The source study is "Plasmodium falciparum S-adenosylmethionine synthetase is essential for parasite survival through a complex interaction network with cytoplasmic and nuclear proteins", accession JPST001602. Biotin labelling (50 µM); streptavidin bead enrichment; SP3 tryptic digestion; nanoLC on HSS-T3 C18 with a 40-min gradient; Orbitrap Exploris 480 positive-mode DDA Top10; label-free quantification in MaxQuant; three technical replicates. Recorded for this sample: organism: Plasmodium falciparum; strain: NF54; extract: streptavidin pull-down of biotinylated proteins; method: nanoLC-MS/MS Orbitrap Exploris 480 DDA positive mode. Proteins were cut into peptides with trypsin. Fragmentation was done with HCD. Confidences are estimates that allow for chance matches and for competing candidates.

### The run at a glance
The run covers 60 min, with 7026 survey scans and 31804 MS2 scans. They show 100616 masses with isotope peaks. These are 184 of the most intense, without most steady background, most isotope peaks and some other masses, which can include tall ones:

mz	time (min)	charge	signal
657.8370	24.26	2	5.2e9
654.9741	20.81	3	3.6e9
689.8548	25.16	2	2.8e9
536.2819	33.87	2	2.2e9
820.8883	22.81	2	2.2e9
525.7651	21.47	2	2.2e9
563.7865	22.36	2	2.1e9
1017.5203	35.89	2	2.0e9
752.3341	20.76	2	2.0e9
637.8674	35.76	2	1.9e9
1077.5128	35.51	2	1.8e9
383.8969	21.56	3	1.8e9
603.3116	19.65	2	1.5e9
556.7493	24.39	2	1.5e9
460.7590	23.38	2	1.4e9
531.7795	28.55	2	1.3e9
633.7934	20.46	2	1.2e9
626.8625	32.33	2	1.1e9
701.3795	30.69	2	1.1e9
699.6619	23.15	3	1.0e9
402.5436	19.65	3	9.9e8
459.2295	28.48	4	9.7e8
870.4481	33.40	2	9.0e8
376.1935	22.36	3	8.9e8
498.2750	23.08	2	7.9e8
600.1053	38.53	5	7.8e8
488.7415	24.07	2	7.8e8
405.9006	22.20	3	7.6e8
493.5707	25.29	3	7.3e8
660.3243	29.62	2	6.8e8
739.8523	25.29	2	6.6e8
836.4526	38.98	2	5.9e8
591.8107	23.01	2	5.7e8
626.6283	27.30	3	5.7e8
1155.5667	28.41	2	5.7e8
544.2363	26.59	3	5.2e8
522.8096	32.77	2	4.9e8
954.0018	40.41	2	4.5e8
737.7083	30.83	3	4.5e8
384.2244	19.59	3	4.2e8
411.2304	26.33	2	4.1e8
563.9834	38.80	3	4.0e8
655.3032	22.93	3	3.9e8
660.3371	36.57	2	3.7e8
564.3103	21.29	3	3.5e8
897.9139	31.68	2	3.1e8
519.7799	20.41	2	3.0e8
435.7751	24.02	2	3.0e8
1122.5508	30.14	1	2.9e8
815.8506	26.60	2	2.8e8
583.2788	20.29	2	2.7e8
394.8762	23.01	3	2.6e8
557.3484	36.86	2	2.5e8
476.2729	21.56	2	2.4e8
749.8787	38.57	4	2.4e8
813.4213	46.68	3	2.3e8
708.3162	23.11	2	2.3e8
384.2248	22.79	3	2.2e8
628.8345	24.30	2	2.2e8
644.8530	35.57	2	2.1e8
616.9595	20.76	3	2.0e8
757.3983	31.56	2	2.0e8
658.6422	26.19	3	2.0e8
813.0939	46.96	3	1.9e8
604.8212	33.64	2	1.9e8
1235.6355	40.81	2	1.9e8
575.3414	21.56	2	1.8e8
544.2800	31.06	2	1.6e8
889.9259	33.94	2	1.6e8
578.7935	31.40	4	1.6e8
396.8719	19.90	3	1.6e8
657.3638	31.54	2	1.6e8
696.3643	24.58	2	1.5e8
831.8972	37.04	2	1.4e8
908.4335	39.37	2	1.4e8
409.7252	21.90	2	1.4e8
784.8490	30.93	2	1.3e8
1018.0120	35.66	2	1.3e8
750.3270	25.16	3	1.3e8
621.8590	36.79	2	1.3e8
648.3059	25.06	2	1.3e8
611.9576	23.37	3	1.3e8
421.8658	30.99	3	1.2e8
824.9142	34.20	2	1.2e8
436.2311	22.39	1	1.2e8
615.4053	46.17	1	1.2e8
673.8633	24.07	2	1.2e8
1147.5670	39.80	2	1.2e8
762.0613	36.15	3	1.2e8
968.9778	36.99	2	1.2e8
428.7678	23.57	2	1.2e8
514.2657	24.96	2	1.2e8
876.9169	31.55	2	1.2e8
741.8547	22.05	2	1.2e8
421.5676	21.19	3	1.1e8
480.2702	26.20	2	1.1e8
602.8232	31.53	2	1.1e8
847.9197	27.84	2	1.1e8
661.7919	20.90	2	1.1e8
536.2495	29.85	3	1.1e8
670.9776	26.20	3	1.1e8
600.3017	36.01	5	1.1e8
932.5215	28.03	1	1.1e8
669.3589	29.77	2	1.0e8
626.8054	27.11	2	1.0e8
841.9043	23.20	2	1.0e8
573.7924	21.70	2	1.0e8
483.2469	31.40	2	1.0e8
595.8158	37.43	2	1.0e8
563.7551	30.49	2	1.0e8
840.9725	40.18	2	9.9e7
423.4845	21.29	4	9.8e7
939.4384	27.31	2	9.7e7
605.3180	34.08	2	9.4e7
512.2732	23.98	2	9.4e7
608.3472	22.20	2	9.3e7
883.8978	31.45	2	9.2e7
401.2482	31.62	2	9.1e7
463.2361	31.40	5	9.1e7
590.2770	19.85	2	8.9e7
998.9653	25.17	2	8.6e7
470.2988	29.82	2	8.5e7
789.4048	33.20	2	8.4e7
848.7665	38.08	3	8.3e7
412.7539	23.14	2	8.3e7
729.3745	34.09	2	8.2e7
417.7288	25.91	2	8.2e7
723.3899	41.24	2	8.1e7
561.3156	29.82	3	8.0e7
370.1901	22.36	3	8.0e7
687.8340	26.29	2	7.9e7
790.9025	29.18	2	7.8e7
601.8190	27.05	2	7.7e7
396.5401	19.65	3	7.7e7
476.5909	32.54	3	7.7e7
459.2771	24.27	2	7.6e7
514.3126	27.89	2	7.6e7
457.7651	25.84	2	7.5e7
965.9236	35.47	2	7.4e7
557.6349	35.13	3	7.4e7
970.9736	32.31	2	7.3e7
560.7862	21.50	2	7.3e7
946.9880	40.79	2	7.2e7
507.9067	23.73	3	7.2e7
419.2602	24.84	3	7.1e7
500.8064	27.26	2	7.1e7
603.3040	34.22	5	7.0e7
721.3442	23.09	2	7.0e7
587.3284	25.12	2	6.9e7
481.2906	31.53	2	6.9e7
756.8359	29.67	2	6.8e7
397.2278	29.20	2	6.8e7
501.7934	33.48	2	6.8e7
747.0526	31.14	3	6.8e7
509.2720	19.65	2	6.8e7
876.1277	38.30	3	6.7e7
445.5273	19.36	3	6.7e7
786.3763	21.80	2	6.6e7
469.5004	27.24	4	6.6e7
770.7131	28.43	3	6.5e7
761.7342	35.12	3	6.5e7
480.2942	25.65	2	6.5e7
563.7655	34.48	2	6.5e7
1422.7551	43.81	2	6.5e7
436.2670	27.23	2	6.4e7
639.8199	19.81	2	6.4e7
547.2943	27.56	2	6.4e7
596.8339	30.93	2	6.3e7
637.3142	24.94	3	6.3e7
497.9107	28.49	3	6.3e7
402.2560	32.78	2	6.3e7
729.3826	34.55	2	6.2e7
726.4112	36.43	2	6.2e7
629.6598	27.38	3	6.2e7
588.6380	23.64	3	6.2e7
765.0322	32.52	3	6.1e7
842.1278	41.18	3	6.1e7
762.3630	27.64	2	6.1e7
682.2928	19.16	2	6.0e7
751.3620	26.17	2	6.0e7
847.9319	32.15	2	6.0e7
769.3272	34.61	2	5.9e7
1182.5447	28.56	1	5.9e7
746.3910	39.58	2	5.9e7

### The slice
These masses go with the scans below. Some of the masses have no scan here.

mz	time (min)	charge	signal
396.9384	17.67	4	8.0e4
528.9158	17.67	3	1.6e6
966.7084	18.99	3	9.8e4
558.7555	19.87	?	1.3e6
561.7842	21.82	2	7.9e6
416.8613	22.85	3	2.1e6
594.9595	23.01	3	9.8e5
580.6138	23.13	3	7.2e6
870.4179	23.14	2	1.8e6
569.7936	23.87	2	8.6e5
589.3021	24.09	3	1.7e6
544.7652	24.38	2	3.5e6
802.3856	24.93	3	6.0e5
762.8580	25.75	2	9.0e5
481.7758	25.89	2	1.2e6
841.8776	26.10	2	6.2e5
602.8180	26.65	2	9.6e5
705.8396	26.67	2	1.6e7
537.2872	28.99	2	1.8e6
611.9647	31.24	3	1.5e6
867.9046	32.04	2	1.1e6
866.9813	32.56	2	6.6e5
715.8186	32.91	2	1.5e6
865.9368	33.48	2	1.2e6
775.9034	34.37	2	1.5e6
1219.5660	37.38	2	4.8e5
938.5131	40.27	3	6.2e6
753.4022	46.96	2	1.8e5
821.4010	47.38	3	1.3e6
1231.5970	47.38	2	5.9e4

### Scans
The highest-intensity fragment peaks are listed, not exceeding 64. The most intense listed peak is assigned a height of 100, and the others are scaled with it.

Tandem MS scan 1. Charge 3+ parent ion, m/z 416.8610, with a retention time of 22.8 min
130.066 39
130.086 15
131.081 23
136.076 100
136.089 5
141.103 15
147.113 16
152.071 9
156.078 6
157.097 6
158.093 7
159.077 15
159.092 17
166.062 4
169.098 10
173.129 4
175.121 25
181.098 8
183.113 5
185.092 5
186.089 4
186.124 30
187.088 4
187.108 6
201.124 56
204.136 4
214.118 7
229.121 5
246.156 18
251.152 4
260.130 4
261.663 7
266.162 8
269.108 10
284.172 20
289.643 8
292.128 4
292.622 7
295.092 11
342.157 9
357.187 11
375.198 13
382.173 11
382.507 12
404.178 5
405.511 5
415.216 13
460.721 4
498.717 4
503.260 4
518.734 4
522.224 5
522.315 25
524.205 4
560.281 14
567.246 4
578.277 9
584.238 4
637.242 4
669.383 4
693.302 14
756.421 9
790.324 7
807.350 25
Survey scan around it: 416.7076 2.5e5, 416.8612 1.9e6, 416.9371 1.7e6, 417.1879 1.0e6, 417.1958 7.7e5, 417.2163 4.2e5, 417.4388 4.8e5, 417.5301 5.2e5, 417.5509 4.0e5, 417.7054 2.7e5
Peptide matches:
1. NVDINDYMHK 99%
Ions assigned: 130.086 y1-NH3; 136.076 imm(Y); 147.113 y1; 186.124 a2; 214.118 b2; 266.162 y2-H2O; 284.172 y2; 289.643 y4++; 404.178 y6++; 415.216 y3; 460.721 y7++; 578.277 y4; 693.302 y5; 790.324 y6-NH3; 807.350 y6

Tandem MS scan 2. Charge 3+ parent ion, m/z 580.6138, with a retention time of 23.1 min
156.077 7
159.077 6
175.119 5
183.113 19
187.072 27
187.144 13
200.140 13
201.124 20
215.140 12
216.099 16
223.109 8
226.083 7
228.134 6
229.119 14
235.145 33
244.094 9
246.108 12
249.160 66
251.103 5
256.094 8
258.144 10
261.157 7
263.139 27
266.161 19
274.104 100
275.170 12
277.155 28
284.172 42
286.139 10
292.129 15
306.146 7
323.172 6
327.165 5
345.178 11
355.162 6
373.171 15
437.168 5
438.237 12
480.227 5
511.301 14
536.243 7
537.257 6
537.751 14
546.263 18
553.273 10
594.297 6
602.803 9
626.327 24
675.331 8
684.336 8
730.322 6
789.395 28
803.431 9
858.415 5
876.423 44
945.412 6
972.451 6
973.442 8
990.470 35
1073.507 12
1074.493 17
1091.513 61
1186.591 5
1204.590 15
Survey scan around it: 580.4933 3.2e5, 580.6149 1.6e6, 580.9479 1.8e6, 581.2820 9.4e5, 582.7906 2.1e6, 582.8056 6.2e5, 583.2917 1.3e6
Peptide matches:
1. SGEVYLTNSYDNIHK 99%
Ions assigned: 159.077 GE-CO internal; 187.072 GE internal; 187.144 LT-CO internal; 200.140 NI-CO internal; 201.124 EV-CO internal; 215.140 LT internal; 216.099 TN internal; 223.109 SY-CO internal; 228.134 NI internal; 229.119 EV internal; 235.145 VY-CO internal; 246.108 a3; 249.160 YL-CO internal; 251.103 SY internal; 256.094 b3-H2O; 263.139 VY internal; 266.161 y2-H2O; 274.104 b3; 277.155 YL internal; 284.172 y2; 286.139 GEV internal; 345.178 a4; 355.162 b4-H2O; 373.171 b4; 511.301 y4; 536.243 b5; 537.257 y9-H2O++; 537.751 y9-NH3++; 546.263 y9++; 602.803 y10++; 626.327 y5; 675.331 y11-H2O++; 684.336 y11++; 789.395 y6; 858.415 y7-H2O; 876.423 y7; 972.451 y8-H2O; 973.442 y8-NH3; 990.470 y8; 1073.507 y9-H2O; 1074.493 y9-NH3; 1091.513 y9; 1186.591 y10-H2O; 1204.590 y10

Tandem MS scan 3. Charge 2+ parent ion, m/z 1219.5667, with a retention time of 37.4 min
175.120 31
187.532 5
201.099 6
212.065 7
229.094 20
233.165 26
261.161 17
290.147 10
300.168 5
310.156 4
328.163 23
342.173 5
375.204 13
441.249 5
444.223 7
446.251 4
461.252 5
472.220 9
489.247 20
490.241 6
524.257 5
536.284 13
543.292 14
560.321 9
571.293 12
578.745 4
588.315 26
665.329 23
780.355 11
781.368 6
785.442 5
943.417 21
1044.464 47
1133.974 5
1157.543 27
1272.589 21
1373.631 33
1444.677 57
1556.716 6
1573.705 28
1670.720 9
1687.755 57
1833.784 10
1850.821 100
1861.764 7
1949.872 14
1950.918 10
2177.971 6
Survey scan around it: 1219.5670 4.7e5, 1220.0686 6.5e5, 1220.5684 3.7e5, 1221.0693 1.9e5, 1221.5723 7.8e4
Peptide matches:
1. FINNVYNEATDITYDEFVDR 99%
Ions assigned: 175.120 y1; 201.099 NN-CO internal; 229.094 NN internal; 233.165 a2; 261.161 b2; 290.147 y2; 328.163 NNV internal; 375.204 b3; 441.249 INNV internal; 461.252 a4; 472.220 b4-NH3; 489.247 b4; 536.284 y4; 560.321 a5; 571.293 b5-NH3; 588.315 b5; 665.329 y5; 780.355 y6; 943.417 y7; 1044.464 y8; 1157.543 y9; 1272.589 y10; 1373.631 y11; 1444.677 y12; 1573.705 y13; 1670.720 y14-NH3; 1687.755 y14; 1833.784 y15-NH3; 1850.821 y15; 1949.872 y16; 2177.971 y18

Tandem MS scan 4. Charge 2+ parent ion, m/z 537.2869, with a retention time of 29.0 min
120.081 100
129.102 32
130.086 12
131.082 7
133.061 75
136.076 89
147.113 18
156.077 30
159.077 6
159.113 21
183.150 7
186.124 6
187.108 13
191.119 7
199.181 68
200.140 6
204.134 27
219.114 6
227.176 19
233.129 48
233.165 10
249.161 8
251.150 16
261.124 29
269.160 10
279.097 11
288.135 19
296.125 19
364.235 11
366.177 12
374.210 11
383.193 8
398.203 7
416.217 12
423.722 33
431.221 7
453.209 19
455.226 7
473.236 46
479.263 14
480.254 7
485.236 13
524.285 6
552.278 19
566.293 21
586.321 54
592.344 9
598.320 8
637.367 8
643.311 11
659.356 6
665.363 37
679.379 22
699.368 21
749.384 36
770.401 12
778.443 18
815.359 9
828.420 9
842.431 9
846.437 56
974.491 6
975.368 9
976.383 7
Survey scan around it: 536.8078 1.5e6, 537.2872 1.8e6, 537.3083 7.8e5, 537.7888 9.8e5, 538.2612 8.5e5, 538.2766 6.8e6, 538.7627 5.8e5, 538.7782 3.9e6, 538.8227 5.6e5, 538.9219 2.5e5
Peptide matches:
1. VSDIHLLYN 99%
Ions assigned: 133.061 y1; 136.076 imm(Y); 159.113 a2; 187.108 b2; 279.097 y2-NH3; 296.125 y2; 364.235 IHL internal; 366.177 DIH internal; 453.209 SDIH internal; 479.263 DIHL internal; 524.285 a5; 552.278 b5; 637.367 a6; 659.356 y5; 665.363 b6; 778.443 b7; 974.491 y8

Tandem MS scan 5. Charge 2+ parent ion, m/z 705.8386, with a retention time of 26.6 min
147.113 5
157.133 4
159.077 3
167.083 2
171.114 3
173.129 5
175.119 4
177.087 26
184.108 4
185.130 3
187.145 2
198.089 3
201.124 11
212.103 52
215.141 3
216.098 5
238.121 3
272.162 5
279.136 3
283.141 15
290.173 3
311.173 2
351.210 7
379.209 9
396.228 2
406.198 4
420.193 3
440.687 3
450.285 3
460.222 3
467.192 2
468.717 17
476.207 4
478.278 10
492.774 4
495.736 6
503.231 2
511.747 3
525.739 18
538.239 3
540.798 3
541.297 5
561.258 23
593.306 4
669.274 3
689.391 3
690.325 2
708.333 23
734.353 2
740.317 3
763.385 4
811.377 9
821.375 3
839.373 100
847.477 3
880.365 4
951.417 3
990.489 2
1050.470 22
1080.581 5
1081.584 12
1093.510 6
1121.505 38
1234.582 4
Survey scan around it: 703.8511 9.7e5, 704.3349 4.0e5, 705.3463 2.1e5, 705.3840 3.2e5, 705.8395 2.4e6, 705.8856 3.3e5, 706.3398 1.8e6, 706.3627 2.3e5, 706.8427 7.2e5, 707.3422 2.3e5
Peptide matches: unknown

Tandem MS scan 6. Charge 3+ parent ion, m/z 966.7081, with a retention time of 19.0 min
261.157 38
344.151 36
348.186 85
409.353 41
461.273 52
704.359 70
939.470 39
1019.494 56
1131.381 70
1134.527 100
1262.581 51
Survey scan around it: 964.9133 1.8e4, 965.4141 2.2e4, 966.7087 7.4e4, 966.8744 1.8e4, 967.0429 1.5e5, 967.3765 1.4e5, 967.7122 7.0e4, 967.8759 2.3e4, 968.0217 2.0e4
Peptide matches:
1. DSSHNNDSNC[Carbamidomethyl]C[Carbamidomethyl]EDTQDSDINELSNK 90%
Ions assigned: 261.157 y2; 348.186 y3; 461.273 y4; 704.359 y6; 1019.494 y9; 1131.381 b10; 1134.527 y10; 1262.581 y11

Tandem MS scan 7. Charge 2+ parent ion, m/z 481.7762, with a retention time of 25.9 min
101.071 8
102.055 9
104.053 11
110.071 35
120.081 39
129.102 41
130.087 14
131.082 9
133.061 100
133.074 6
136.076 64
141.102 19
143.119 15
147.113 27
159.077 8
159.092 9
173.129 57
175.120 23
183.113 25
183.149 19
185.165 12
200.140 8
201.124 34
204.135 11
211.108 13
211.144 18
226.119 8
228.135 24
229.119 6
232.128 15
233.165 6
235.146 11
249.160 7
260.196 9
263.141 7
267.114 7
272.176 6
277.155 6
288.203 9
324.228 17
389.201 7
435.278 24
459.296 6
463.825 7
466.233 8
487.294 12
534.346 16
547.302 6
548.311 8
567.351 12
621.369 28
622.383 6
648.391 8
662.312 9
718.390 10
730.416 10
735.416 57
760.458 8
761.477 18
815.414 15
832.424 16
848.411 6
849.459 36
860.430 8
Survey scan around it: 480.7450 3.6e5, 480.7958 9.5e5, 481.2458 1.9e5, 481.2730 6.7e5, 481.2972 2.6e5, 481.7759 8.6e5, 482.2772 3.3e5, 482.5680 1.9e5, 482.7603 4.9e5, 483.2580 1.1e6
Peptide matches:
1. LNNSVFLR 99%
Ions assigned: 120.081 imm(F); 175.120 y1; 200.140 a2; 211.108 b2-NH3; 228.135 b2; 288.203 y2; 435.278 y3; 534.346 y4; 621.369 y5; 718.390 y6-NH3; 735.416 y6; 832.424 y7-NH3; 849.459 y7

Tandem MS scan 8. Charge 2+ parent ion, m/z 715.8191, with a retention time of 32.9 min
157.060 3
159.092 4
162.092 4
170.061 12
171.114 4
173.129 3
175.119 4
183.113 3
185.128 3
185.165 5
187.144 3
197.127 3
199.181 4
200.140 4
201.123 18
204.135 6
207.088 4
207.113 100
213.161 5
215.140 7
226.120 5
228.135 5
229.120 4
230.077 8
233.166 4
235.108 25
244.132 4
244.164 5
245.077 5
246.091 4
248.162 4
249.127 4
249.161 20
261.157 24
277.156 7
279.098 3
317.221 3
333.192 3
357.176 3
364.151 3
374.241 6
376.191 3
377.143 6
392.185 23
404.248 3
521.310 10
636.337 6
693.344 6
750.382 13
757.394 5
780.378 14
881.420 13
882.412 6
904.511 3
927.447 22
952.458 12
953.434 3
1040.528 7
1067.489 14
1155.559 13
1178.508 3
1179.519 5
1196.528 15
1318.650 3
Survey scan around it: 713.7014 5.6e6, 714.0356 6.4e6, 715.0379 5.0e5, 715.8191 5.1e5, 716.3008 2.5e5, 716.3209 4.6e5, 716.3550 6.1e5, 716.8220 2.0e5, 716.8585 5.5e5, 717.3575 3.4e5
Peptide matches:
1. SFEDAMNDFINK 99%
Ions assigned: 200.140 IN-CO internal; 207.113 a2; 228.135 IN internal; 230.077 ND internal; 235.108 b2; 244.132 y2-NH3; 245.077 ED internal; 246.091 MN internal; 261.157 y2; 364.151 b3; 374.241 y3; 376.191 DFI internal; 521.310 y4; 636.337 y5; 750.382 y6; 881.420 y7; 952.458 y8; 1067.489 y9; 1178.508 y10-H2O; 1196.528 y10
Another precursor seems to contribute: LYDIFSSSDSIGK (2+, m/z 716.36): 204.135 y2; 277.156 b2; 317.221 y3; 392.185 b3; 693.344 y7; 780.378 y8; 927.447 y9; 1040.528 y10; 1155.559 y11

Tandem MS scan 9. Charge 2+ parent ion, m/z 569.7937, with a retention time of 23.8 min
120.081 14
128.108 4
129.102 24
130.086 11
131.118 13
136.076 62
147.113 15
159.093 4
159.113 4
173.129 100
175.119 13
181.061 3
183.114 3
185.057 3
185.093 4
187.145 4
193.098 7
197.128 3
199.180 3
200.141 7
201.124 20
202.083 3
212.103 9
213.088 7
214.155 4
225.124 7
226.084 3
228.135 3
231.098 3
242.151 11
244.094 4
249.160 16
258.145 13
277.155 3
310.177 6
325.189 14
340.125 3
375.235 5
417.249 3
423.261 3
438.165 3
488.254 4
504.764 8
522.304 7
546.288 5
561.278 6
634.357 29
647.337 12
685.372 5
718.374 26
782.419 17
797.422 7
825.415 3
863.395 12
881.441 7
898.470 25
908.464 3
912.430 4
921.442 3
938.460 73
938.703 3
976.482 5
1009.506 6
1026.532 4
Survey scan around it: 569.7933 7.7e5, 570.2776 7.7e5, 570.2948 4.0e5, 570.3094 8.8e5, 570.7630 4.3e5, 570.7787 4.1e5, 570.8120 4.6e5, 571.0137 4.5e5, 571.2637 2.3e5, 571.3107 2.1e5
Peptide matches:
1. SIGYATELER 99%
Ions assigned: 136.076 imm(Y); 173.129 a2; 175.119 y1; 183.114 b2-H2O; 201.124 b2; 213.088 TE-H2O internal; 231.098 TE internal; 258.145 b3; 417.249 y3; 546.288 y4; 561.278 precursor-NH3++; 647.337 y5; 718.374 y6; 881.441 y7; 921.442 y8-NH3; 938.460 y8

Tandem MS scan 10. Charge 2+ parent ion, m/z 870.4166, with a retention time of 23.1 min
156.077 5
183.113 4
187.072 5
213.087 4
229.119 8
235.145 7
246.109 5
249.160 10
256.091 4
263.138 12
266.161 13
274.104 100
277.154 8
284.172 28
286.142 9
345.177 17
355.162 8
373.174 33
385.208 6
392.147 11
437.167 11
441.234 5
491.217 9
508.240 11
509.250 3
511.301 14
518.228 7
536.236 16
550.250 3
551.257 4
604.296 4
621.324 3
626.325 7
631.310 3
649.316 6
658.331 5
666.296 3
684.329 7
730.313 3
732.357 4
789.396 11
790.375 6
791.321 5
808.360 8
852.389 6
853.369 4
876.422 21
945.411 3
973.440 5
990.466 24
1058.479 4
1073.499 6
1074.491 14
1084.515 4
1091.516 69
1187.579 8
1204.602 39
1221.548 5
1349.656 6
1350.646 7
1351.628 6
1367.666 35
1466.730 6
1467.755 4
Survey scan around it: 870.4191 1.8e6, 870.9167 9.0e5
The same neutral mass as scan 2, in a different charge state and at about the same time. Shared peaks include scan 2's y4, y5, y6, y7, y8, y9, y10 and y11++.
Peptide matches:
1. SGEVYLTNSYDNIHK 99%
Ions assigned: 187.072 GE internal; 229.119 EV internal; 235.145 VY-CO internal; 246.109 a3; 249.160 YL-CO internal; 256.091 b3-H2O; 263.138 VY internal; 266.161 y2-H2O; 274.104 b3; 277.154 YL internal; 284.172 y2; 286.142 GEV internal; 345.177 a4; 355.162 b4-H2O; 373.174 b4; 508.240 a5; 511.301 y4; 518.228 b5-H2O; 536.236 b5; 621.324 a6; 626.325 y5; 631.310 b6-H2O; 649.316 b6; 684.329 y11++; 732.357 b7-H2O; 789.396 y6; 876.422 y7; 973.440 y8-NH3; 990.466 y8; 1073.499 y9-H2O; 1074.491 y9-NH3; 1091.516 y9; 1187.579 y10-NH3; 1204.602 y10; 1349.656 y11-H2O; 1350.646 y11-NH3; 1367.666 y11; 1466.730 y12

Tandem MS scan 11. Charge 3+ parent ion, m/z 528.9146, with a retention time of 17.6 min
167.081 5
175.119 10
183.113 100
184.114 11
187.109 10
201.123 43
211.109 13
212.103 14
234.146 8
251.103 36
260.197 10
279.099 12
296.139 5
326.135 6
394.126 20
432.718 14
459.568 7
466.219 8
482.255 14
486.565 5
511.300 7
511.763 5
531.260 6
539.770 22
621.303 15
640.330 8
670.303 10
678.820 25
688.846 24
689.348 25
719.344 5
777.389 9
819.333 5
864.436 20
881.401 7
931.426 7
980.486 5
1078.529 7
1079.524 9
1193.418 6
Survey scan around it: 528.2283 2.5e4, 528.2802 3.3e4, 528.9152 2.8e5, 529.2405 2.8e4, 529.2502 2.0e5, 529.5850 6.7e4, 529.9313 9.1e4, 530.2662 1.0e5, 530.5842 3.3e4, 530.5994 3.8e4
Peptide matches:
1. EVDYDVSHENHLK 99%
Ions assigned: 187.109 VS internal; 201.123 a2; 211.109 b2-H2O; 251.103 DY-CO internal; 260.197 y2; 279.099 DY internal; 326.135 b3-H2O; 394.126 DYD internal; 432.718 y7++; 482.255 y8++; 511.300 y4; 531.260 y9-NH3++; 539.770 y9++; 621.303 y10++; 670.303 y11-NH3++; 678.820 y11++; 719.344 y12-H2O++; 777.389 y6; 864.436 y7; 1078.529 y9

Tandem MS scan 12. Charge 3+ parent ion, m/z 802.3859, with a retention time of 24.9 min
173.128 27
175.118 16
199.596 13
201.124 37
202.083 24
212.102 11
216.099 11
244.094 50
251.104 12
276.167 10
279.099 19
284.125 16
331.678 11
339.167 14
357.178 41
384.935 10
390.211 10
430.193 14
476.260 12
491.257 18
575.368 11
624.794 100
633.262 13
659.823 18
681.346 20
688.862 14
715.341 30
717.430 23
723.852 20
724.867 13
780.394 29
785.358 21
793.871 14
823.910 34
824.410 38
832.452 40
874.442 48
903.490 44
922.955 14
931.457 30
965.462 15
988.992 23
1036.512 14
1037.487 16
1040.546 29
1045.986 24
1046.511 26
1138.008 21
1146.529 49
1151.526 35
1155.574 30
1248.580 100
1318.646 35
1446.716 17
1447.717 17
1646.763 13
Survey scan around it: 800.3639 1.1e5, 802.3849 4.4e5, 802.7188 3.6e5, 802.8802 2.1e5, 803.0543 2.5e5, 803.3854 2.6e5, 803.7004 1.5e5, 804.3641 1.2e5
Peptide matches:
1. ISNDNNTSLQYDHADLITNTR 99%
Ions assigned: 173.128 a2; 175.118 y1; 201.124 b2; 202.083 SN internal; 216.099 NT internal; 251.104 YD-CO internal; 276.167 y2; 279.099 YD internal; 390.211 y3; 430.193 b4; 491.257 y4; 659.823 y11++; 715.341 y12-NH3++; 717.430 y6; 723.852 y12++; 780.394 y13++; 823.910 y14++; 824.410 y14++ isotope; 832.452 y7; 874.442 y15++; 903.490 y8; 931.457 y16++; 1040.546 y9; 1045.986 y18++; 1138.008 y20-NH3++; 1146.529 y20++; 1155.574 y10; 1318.646 y11

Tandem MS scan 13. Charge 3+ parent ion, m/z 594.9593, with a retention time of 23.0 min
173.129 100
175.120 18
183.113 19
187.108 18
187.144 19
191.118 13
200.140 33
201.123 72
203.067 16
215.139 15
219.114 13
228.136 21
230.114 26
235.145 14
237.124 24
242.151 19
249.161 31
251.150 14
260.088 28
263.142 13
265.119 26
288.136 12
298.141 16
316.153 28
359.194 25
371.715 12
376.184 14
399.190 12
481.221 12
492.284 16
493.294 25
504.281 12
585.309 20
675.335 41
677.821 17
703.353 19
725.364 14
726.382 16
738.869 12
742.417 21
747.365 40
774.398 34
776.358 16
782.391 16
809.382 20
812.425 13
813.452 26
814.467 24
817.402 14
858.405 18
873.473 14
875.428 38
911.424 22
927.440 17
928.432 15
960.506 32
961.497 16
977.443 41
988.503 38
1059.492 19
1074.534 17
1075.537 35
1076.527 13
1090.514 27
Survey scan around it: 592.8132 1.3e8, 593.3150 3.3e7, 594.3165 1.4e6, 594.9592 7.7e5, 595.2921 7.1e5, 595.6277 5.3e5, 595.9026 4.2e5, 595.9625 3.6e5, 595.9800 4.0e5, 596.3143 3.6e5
Peptide matches:
1. LSDITYIC[Carbamidomethyl]NSEKPDK 99%
Ions assigned: 173.129 a2; 183.113 b2-H2O; 201.123 b2; 235.145 y4-H2O++; 298.141 b3-H2O; 316.153 b3; 359.194 y3; 675.335 b6-H2O; 677.821 y11++; 703.353 y6; 725.364 y12-H2O++; 817.402 y7; 977.443 y8; 1090.514 y9
Another precursor seems to contribute: INSVVGEINDK (2+, m/z 594.32): 228.136 b2; 376.184 y3; 774.398 y7; 873.473 y8; 960.506 y9

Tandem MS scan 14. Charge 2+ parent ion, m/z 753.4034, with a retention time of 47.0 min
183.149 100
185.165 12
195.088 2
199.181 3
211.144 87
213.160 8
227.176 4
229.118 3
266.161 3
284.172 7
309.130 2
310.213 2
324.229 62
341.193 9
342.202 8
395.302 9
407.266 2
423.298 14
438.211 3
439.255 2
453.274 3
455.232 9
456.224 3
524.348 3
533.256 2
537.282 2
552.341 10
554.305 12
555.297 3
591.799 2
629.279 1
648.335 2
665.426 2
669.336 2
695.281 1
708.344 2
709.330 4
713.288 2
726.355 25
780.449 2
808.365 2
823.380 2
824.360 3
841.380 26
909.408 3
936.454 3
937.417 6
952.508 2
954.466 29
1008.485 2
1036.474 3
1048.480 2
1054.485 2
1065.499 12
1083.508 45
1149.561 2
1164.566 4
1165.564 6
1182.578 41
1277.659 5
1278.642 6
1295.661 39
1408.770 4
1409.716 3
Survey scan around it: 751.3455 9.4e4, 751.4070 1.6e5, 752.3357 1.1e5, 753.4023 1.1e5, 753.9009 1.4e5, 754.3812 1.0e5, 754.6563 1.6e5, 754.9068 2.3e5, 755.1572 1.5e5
Peptide matches:
1. PILVELDGDVNGHK 99%
Ions assigned: 183.149 a2; 185.165 LV-CO internal; 195.088 GH internal; 199.181 IL-CO internal; 211.144 b2; 213.160 LV internal; 227.176 IL internal; 229.118 VE internal; 266.161 y2-H2O; 284.172 y2; 309.130 NGH internal; 324.229 b3; 341.193 y3; 342.202 LVE internal; 395.302 a4; 423.298 b4; 438.211 y4-NH3; 455.232 y4; 524.348 a5; 533.256 y10-H2O++; 537.282 y5-NH3; 552.341 b5; 554.305 y5; 648.335 y12++; 665.426 b6; 669.336 y6; 708.344 y7-H2O; 709.330 y7-NH3; 726.355 y7; 780.449 b7; 824.360 y8-NH3; 841.380 y8; 936.454 y9-H2O; 952.508 b9; 954.466 y9; 1065.499 y10-H2O; 1083.508 y10; 1164.566 y11-H2O; 1182.578 y11; 1277.659 y12-H2O; 1278.642 y12-NH3; 1295.661 y12

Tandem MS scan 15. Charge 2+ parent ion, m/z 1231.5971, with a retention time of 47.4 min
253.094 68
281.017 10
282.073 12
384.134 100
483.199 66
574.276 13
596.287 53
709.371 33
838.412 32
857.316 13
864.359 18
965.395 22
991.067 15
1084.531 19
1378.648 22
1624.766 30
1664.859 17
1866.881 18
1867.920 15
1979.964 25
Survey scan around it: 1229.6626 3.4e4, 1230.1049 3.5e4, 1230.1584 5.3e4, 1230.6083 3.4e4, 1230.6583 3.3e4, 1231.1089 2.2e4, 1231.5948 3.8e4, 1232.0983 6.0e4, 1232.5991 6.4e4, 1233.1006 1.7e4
Peptide matches:
1. DHMVLLEFVTAAGITHGMDELY 90%
Ions assigned: 253.094 b2; 384.134 b3; 483.199 b4; 596.287 b5; 709.371 b6; 838.412 b7; 864.359 y7; 965.395 y8; 1084.531 b9; 1378.648 y13; 1624.766 y15; 1866.881 y17; 1979.964 y18

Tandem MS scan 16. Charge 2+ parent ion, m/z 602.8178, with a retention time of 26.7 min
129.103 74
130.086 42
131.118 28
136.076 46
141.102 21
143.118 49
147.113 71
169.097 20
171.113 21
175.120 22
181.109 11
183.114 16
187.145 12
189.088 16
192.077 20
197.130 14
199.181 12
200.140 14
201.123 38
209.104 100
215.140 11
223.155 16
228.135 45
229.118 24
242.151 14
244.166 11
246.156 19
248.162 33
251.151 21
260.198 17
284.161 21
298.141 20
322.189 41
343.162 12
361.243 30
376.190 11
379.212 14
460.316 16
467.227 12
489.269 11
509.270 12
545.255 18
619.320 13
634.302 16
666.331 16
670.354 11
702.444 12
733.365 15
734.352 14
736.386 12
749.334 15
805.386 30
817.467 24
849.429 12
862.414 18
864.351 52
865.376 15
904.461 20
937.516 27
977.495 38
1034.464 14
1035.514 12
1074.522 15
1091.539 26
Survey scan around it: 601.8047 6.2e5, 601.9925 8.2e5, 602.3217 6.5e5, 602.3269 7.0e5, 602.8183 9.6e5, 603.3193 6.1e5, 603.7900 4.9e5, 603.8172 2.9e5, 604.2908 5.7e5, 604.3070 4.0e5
Peptide matches:
1. INC[Carbamidomethyl]DEIVTLK 99%
Ions assigned: 129.103 y1-H2O; 130.086 y1-NH3; 147.113 y1; 200.140 a2; 228.135 b2; 260.198 y2; 361.243 y3; 460.316 y4; 702.444 y6; 817.467 y7; 977.495 y8; 1074.522 y9-NH3; 1091.539 y9

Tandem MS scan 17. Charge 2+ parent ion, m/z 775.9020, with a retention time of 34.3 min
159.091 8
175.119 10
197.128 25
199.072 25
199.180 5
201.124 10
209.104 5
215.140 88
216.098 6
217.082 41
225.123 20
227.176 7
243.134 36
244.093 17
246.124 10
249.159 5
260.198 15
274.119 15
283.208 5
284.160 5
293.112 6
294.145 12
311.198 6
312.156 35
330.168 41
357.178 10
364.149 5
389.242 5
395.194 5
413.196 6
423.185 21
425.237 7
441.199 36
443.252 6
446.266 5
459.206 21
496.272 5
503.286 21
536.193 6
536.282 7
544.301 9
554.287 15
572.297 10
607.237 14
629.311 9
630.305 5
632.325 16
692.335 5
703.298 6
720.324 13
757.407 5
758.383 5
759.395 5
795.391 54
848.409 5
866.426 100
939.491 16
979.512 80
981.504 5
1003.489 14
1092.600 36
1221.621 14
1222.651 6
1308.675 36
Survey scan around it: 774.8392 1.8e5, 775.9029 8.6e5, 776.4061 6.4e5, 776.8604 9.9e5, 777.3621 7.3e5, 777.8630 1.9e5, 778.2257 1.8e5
Peptide matches:
1. ELSELLAYENEIK 99%
Ions assigned: 199.072 SE-H2O internal; 199.180 LL-CO internal; 201.124 LS internal; 215.140 a2; 216.098 EN-CO internal; 217.082 SE internal; 225.123 b2-H2O; 227.176 LL internal; 243.134 b2; 244.093 EN internal; 260.198 y2; 293.112 YE internal; 312.156 b3-H2O; 330.168 b3; 357.178 NEI internal; 364.149 AYE internal; 389.242 y3; 441.199 b4-H2O; 443.252 LSEL internal; 459.206 b4; 503.286 y4; 544.301 a5; 554.287 b5-H2O; 572.297 b5; 632.325 y5; 795.391 y6; 848.409 y7-H2O; 866.426 y7; 979.512 y8; 1092.600 y9; 1221.621 y10; 1308.675 y11

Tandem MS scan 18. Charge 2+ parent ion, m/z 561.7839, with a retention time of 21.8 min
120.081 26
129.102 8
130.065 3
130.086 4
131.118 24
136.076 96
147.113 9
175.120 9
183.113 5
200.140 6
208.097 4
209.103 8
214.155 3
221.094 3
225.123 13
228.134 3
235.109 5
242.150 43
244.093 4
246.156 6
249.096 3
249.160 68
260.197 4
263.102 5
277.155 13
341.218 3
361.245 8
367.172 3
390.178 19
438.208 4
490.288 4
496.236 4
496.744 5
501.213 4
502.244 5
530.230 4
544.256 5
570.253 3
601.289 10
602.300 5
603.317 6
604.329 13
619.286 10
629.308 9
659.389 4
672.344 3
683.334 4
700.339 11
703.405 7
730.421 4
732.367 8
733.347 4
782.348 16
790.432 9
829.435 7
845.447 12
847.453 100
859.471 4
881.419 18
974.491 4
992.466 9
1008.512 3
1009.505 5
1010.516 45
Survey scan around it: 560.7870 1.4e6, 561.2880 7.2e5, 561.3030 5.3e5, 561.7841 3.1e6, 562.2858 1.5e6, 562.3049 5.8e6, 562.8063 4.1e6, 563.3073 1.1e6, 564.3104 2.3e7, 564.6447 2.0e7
Peptide matches:
1. IQVYTQHAY 98%
Ions assigned: 136.076 imm(Y); 214.155 a2; 225.123 b2-NH3; 235.109 y2-H2O; 242.150 b2; 341.218 b3; 367.172 TQH internal; 390.178 y3; 438.208 TQHA internal; 496.236 y8-H2O++; 501.213 y4-NH3; 619.286 y5; 782.348 y6; 881.419 y7

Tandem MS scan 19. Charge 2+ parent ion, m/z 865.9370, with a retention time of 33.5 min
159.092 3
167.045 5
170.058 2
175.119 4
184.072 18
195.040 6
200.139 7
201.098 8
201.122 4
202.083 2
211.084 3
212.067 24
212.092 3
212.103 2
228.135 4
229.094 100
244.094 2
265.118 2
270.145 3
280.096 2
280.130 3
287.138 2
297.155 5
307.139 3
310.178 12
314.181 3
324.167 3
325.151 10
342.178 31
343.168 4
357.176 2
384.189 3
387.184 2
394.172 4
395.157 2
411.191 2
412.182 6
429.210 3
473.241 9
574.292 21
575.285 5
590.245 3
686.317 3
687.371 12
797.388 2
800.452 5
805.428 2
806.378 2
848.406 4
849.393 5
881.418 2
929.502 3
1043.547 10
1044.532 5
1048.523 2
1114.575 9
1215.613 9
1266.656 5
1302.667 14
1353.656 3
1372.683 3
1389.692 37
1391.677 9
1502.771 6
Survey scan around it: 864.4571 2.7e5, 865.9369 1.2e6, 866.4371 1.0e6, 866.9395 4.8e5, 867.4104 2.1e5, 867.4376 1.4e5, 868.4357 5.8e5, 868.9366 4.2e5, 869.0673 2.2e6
Peptide matches:
1. NNISSTANELLTYYK 99%
Ions assigned: 200.139 NI-CO internal; 201.098 a2; 201.122 IS internal; 211.084 b2-H2O; 212.067 b2-NH3; 228.135 NI internal; 229.094 b2; 244.094 NE internal; 265.118 TY internal; 287.138 TAN internal; 310.178 y2; 314.181 a3; 324.167 b3-H2O; 325.151 b3-NH3; 342.178 b3; 357.176 NEL internal; 411.191 b4-H2O; 412.182 b4-NH3; 429.210 b4; 473.241 y3; 574.292 y4; 687.371 y5; 800.452 y6; 929.502 y7; 1043.547 y8; 1114.575 y9; 1215.613 y10; 1302.667 y11; 1372.683 y12-NH3; 1389.692 y12; 1502.771 y13

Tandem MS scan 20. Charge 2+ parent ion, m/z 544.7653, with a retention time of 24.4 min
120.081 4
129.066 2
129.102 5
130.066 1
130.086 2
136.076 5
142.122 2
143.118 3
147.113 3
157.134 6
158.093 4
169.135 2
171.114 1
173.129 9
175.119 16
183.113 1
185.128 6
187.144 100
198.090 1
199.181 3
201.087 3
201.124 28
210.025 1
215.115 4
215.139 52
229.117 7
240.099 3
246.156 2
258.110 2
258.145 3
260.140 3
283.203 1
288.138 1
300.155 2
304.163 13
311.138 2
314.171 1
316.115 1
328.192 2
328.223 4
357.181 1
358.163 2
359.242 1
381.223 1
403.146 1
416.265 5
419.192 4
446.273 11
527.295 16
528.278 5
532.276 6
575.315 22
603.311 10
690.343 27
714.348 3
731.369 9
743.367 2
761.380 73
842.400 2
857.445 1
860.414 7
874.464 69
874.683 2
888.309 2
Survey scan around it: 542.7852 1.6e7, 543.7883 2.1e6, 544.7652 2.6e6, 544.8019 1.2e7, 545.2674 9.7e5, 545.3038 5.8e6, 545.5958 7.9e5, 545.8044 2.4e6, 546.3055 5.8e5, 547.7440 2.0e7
Peptide matches:
1. DLEQALDER 99%
Ions assigned: 158.093 y1-NH3; 175.119 y1; 201.124 a2; 229.117 b2; 304.163 y2; 357.181 y6-H2O++; 358.163 b3; 419.192 y3; 532.276 y4; 603.311 y5; 714.348 y6-NH3; 731.369 y6; 842.400 y7-H2O; 860.414 y7

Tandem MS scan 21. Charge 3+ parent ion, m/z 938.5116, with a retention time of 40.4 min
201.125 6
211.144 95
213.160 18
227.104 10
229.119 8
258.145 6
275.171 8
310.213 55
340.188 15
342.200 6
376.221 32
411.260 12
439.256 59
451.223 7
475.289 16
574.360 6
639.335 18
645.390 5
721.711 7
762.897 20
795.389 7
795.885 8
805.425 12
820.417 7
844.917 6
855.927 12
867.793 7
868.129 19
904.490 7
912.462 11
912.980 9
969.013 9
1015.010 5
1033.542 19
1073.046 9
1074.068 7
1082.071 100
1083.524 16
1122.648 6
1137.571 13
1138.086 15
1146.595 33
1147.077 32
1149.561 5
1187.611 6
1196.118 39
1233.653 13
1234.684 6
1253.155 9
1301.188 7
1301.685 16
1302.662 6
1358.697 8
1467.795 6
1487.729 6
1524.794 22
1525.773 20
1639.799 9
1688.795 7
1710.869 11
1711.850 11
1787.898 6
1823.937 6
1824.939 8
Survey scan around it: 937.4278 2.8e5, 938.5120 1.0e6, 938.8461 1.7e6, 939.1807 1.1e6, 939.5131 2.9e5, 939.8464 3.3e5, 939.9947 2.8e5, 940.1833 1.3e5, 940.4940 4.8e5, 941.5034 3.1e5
Peptide matches:
1. LVPIVEPEILADGPHSIEVC[Carbamidomethyl]AVVTQK 99%
Ions assigned: 201.125 SI internal; 211.144 PI internal; 213.160 b2; 227.104 EP internal; 229.119 VE internal; 258.145 y2-NH3; 275.171 y2; 310.213 b3; 340.188 PEI internal; 376.221 y3; 439.256 PIVE internal; 475.289 y4; 574.360 y5; 639.335 PEILAD internal; 645.390 y6; 762.897 y14++; 805.425 y7; 820.417 y15++; 855.927 y16++; 867.793 y24+++; 868.129 y24+++ isotope; 904.490 y8; 912.462 y17++; 969.013 y18++; 1033.542 y9; 1073.046 y20-H2O++; 1082.071 y20++; 1137.571 y21-H2O++; 1138.086 y21-NH3++; 1146.595 y21++; 1187.611 y22-NH3++; 1196.118 y22++; 1233.653 y11; 1301.188 y24++; 1301.685 y24++ isotope; 1524.794 y14; 1639.799 y15; 1710.869 y16; 1823.937 y17; 1824.939 y17 isotope

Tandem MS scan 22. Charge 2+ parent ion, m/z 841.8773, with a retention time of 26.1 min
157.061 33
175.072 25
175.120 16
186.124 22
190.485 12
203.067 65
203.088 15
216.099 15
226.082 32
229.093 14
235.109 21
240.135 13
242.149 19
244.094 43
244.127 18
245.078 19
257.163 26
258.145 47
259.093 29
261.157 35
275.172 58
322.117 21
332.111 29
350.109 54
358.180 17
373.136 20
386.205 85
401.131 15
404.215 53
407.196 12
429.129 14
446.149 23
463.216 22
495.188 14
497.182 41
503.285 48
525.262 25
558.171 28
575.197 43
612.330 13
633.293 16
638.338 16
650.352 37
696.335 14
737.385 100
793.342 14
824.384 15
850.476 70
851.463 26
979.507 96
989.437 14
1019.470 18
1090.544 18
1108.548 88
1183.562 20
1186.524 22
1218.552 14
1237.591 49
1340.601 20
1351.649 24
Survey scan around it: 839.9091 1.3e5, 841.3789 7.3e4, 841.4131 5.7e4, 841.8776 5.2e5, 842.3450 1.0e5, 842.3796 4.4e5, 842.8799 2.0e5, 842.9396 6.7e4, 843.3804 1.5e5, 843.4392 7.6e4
Peptide matches:
1. SDENEEELSFVEQK 99%
Ions assigned: 175.072 a2; 203.067 b2; 216.099 EN-CO internal; 226.082 EN-H2O internal; 235.109 SF internal; 244.094 EN internal; 245.078 DE internal; 257.163 y2-H2O; 258.145 y2-NH3; 259.093 EE internal; 275.172 y2; 332.111 b3; 373.136 ENE internal; 386.205 y3-H2O; 404.215 y3; 429.129 b4-NH3; 446.149 b4; 503.285 y4; 558.171 b5-NH3; 575.197 b5; 650.352 y5; 737.385 y6; 850.476 y7; 979.507 y8; 1090.544 y9-H2O; 1108.548 y9; 1237.591 y10; 1351.649 y11

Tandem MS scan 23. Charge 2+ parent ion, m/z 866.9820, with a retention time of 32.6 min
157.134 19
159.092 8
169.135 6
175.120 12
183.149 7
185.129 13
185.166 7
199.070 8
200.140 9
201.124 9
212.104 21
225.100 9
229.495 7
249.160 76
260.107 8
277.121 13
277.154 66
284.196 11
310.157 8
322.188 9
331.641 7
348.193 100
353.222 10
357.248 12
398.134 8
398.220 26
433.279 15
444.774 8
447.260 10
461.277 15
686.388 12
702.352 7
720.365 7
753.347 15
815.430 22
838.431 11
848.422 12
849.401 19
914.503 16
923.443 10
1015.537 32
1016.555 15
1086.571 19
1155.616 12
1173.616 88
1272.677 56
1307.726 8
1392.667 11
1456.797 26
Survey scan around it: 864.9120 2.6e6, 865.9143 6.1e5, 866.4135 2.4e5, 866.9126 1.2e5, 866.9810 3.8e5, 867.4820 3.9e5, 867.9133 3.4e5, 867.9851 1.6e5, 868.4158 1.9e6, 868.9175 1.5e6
Peptide matches:
1. YIAIVSATVETNNPIK 99%
Ions assigned: 157.134 IA-CO internal; 185.129 IA internal; 201.124 TV internal; 212.104 NP internal; 249.160 a2; 277.154 b2; 284.196 AIV internal; 348.193 b3; 357.248 y3; 433.279 a4; 461.277 b4; 686.388 y6; 815.430 y7; 914.503 y8; 1015.537 y9; 1086.571 y10; 1155.616 y11-H2O; 1173.616 y11; 1272.677 y12; 1456.797 y14

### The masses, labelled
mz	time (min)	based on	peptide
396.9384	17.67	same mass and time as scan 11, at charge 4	EVDYDVSHENHLK
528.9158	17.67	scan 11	EVDYDVSHENHLK
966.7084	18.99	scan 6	DSSHNNDSNC[Carbamidomethyl]C[Carbamidomethyl]EDTQDSDINELSNK
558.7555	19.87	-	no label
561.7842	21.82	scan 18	IQVYTQHAY
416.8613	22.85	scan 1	NVDINDYMHK
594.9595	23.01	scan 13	LSDITYIC[Carbamidomethyl]NSEKPDK
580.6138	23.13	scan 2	SGEVYLTNSYDNIHK
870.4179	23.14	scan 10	SGEVYLTNSYDNIHK
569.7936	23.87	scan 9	SIGYATELER
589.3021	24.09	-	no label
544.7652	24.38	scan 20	DLEQALDER
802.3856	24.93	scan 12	ISNDNNTSLQYDHADLITNTR
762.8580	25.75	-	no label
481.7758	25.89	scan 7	LNNSVFLR
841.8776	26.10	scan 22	SDENEEELSFVEQK
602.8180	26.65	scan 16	INC[Carbamidomethyl]DEIVTLK
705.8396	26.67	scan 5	no label
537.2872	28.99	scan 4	VSDIHLLYN
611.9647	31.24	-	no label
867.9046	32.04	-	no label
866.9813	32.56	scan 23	YIAIVSATVETNNPIK
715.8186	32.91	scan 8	SFEDAMNDFINK
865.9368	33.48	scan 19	NNISSTANELLTYYK
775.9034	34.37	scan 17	ELSELLAYENEIK
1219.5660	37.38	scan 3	FINNVYNEATDITYDEFVDR
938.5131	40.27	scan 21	LVPIVEPEILADGPHSIEVC[Carbamidomethyl]AVVTQK
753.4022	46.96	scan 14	PILVELDGDVNGHK
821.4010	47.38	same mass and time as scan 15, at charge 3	DHMVLLEFVTAAGITHGMDELY
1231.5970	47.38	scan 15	DHMVLLEFVTAAGITHGMDELY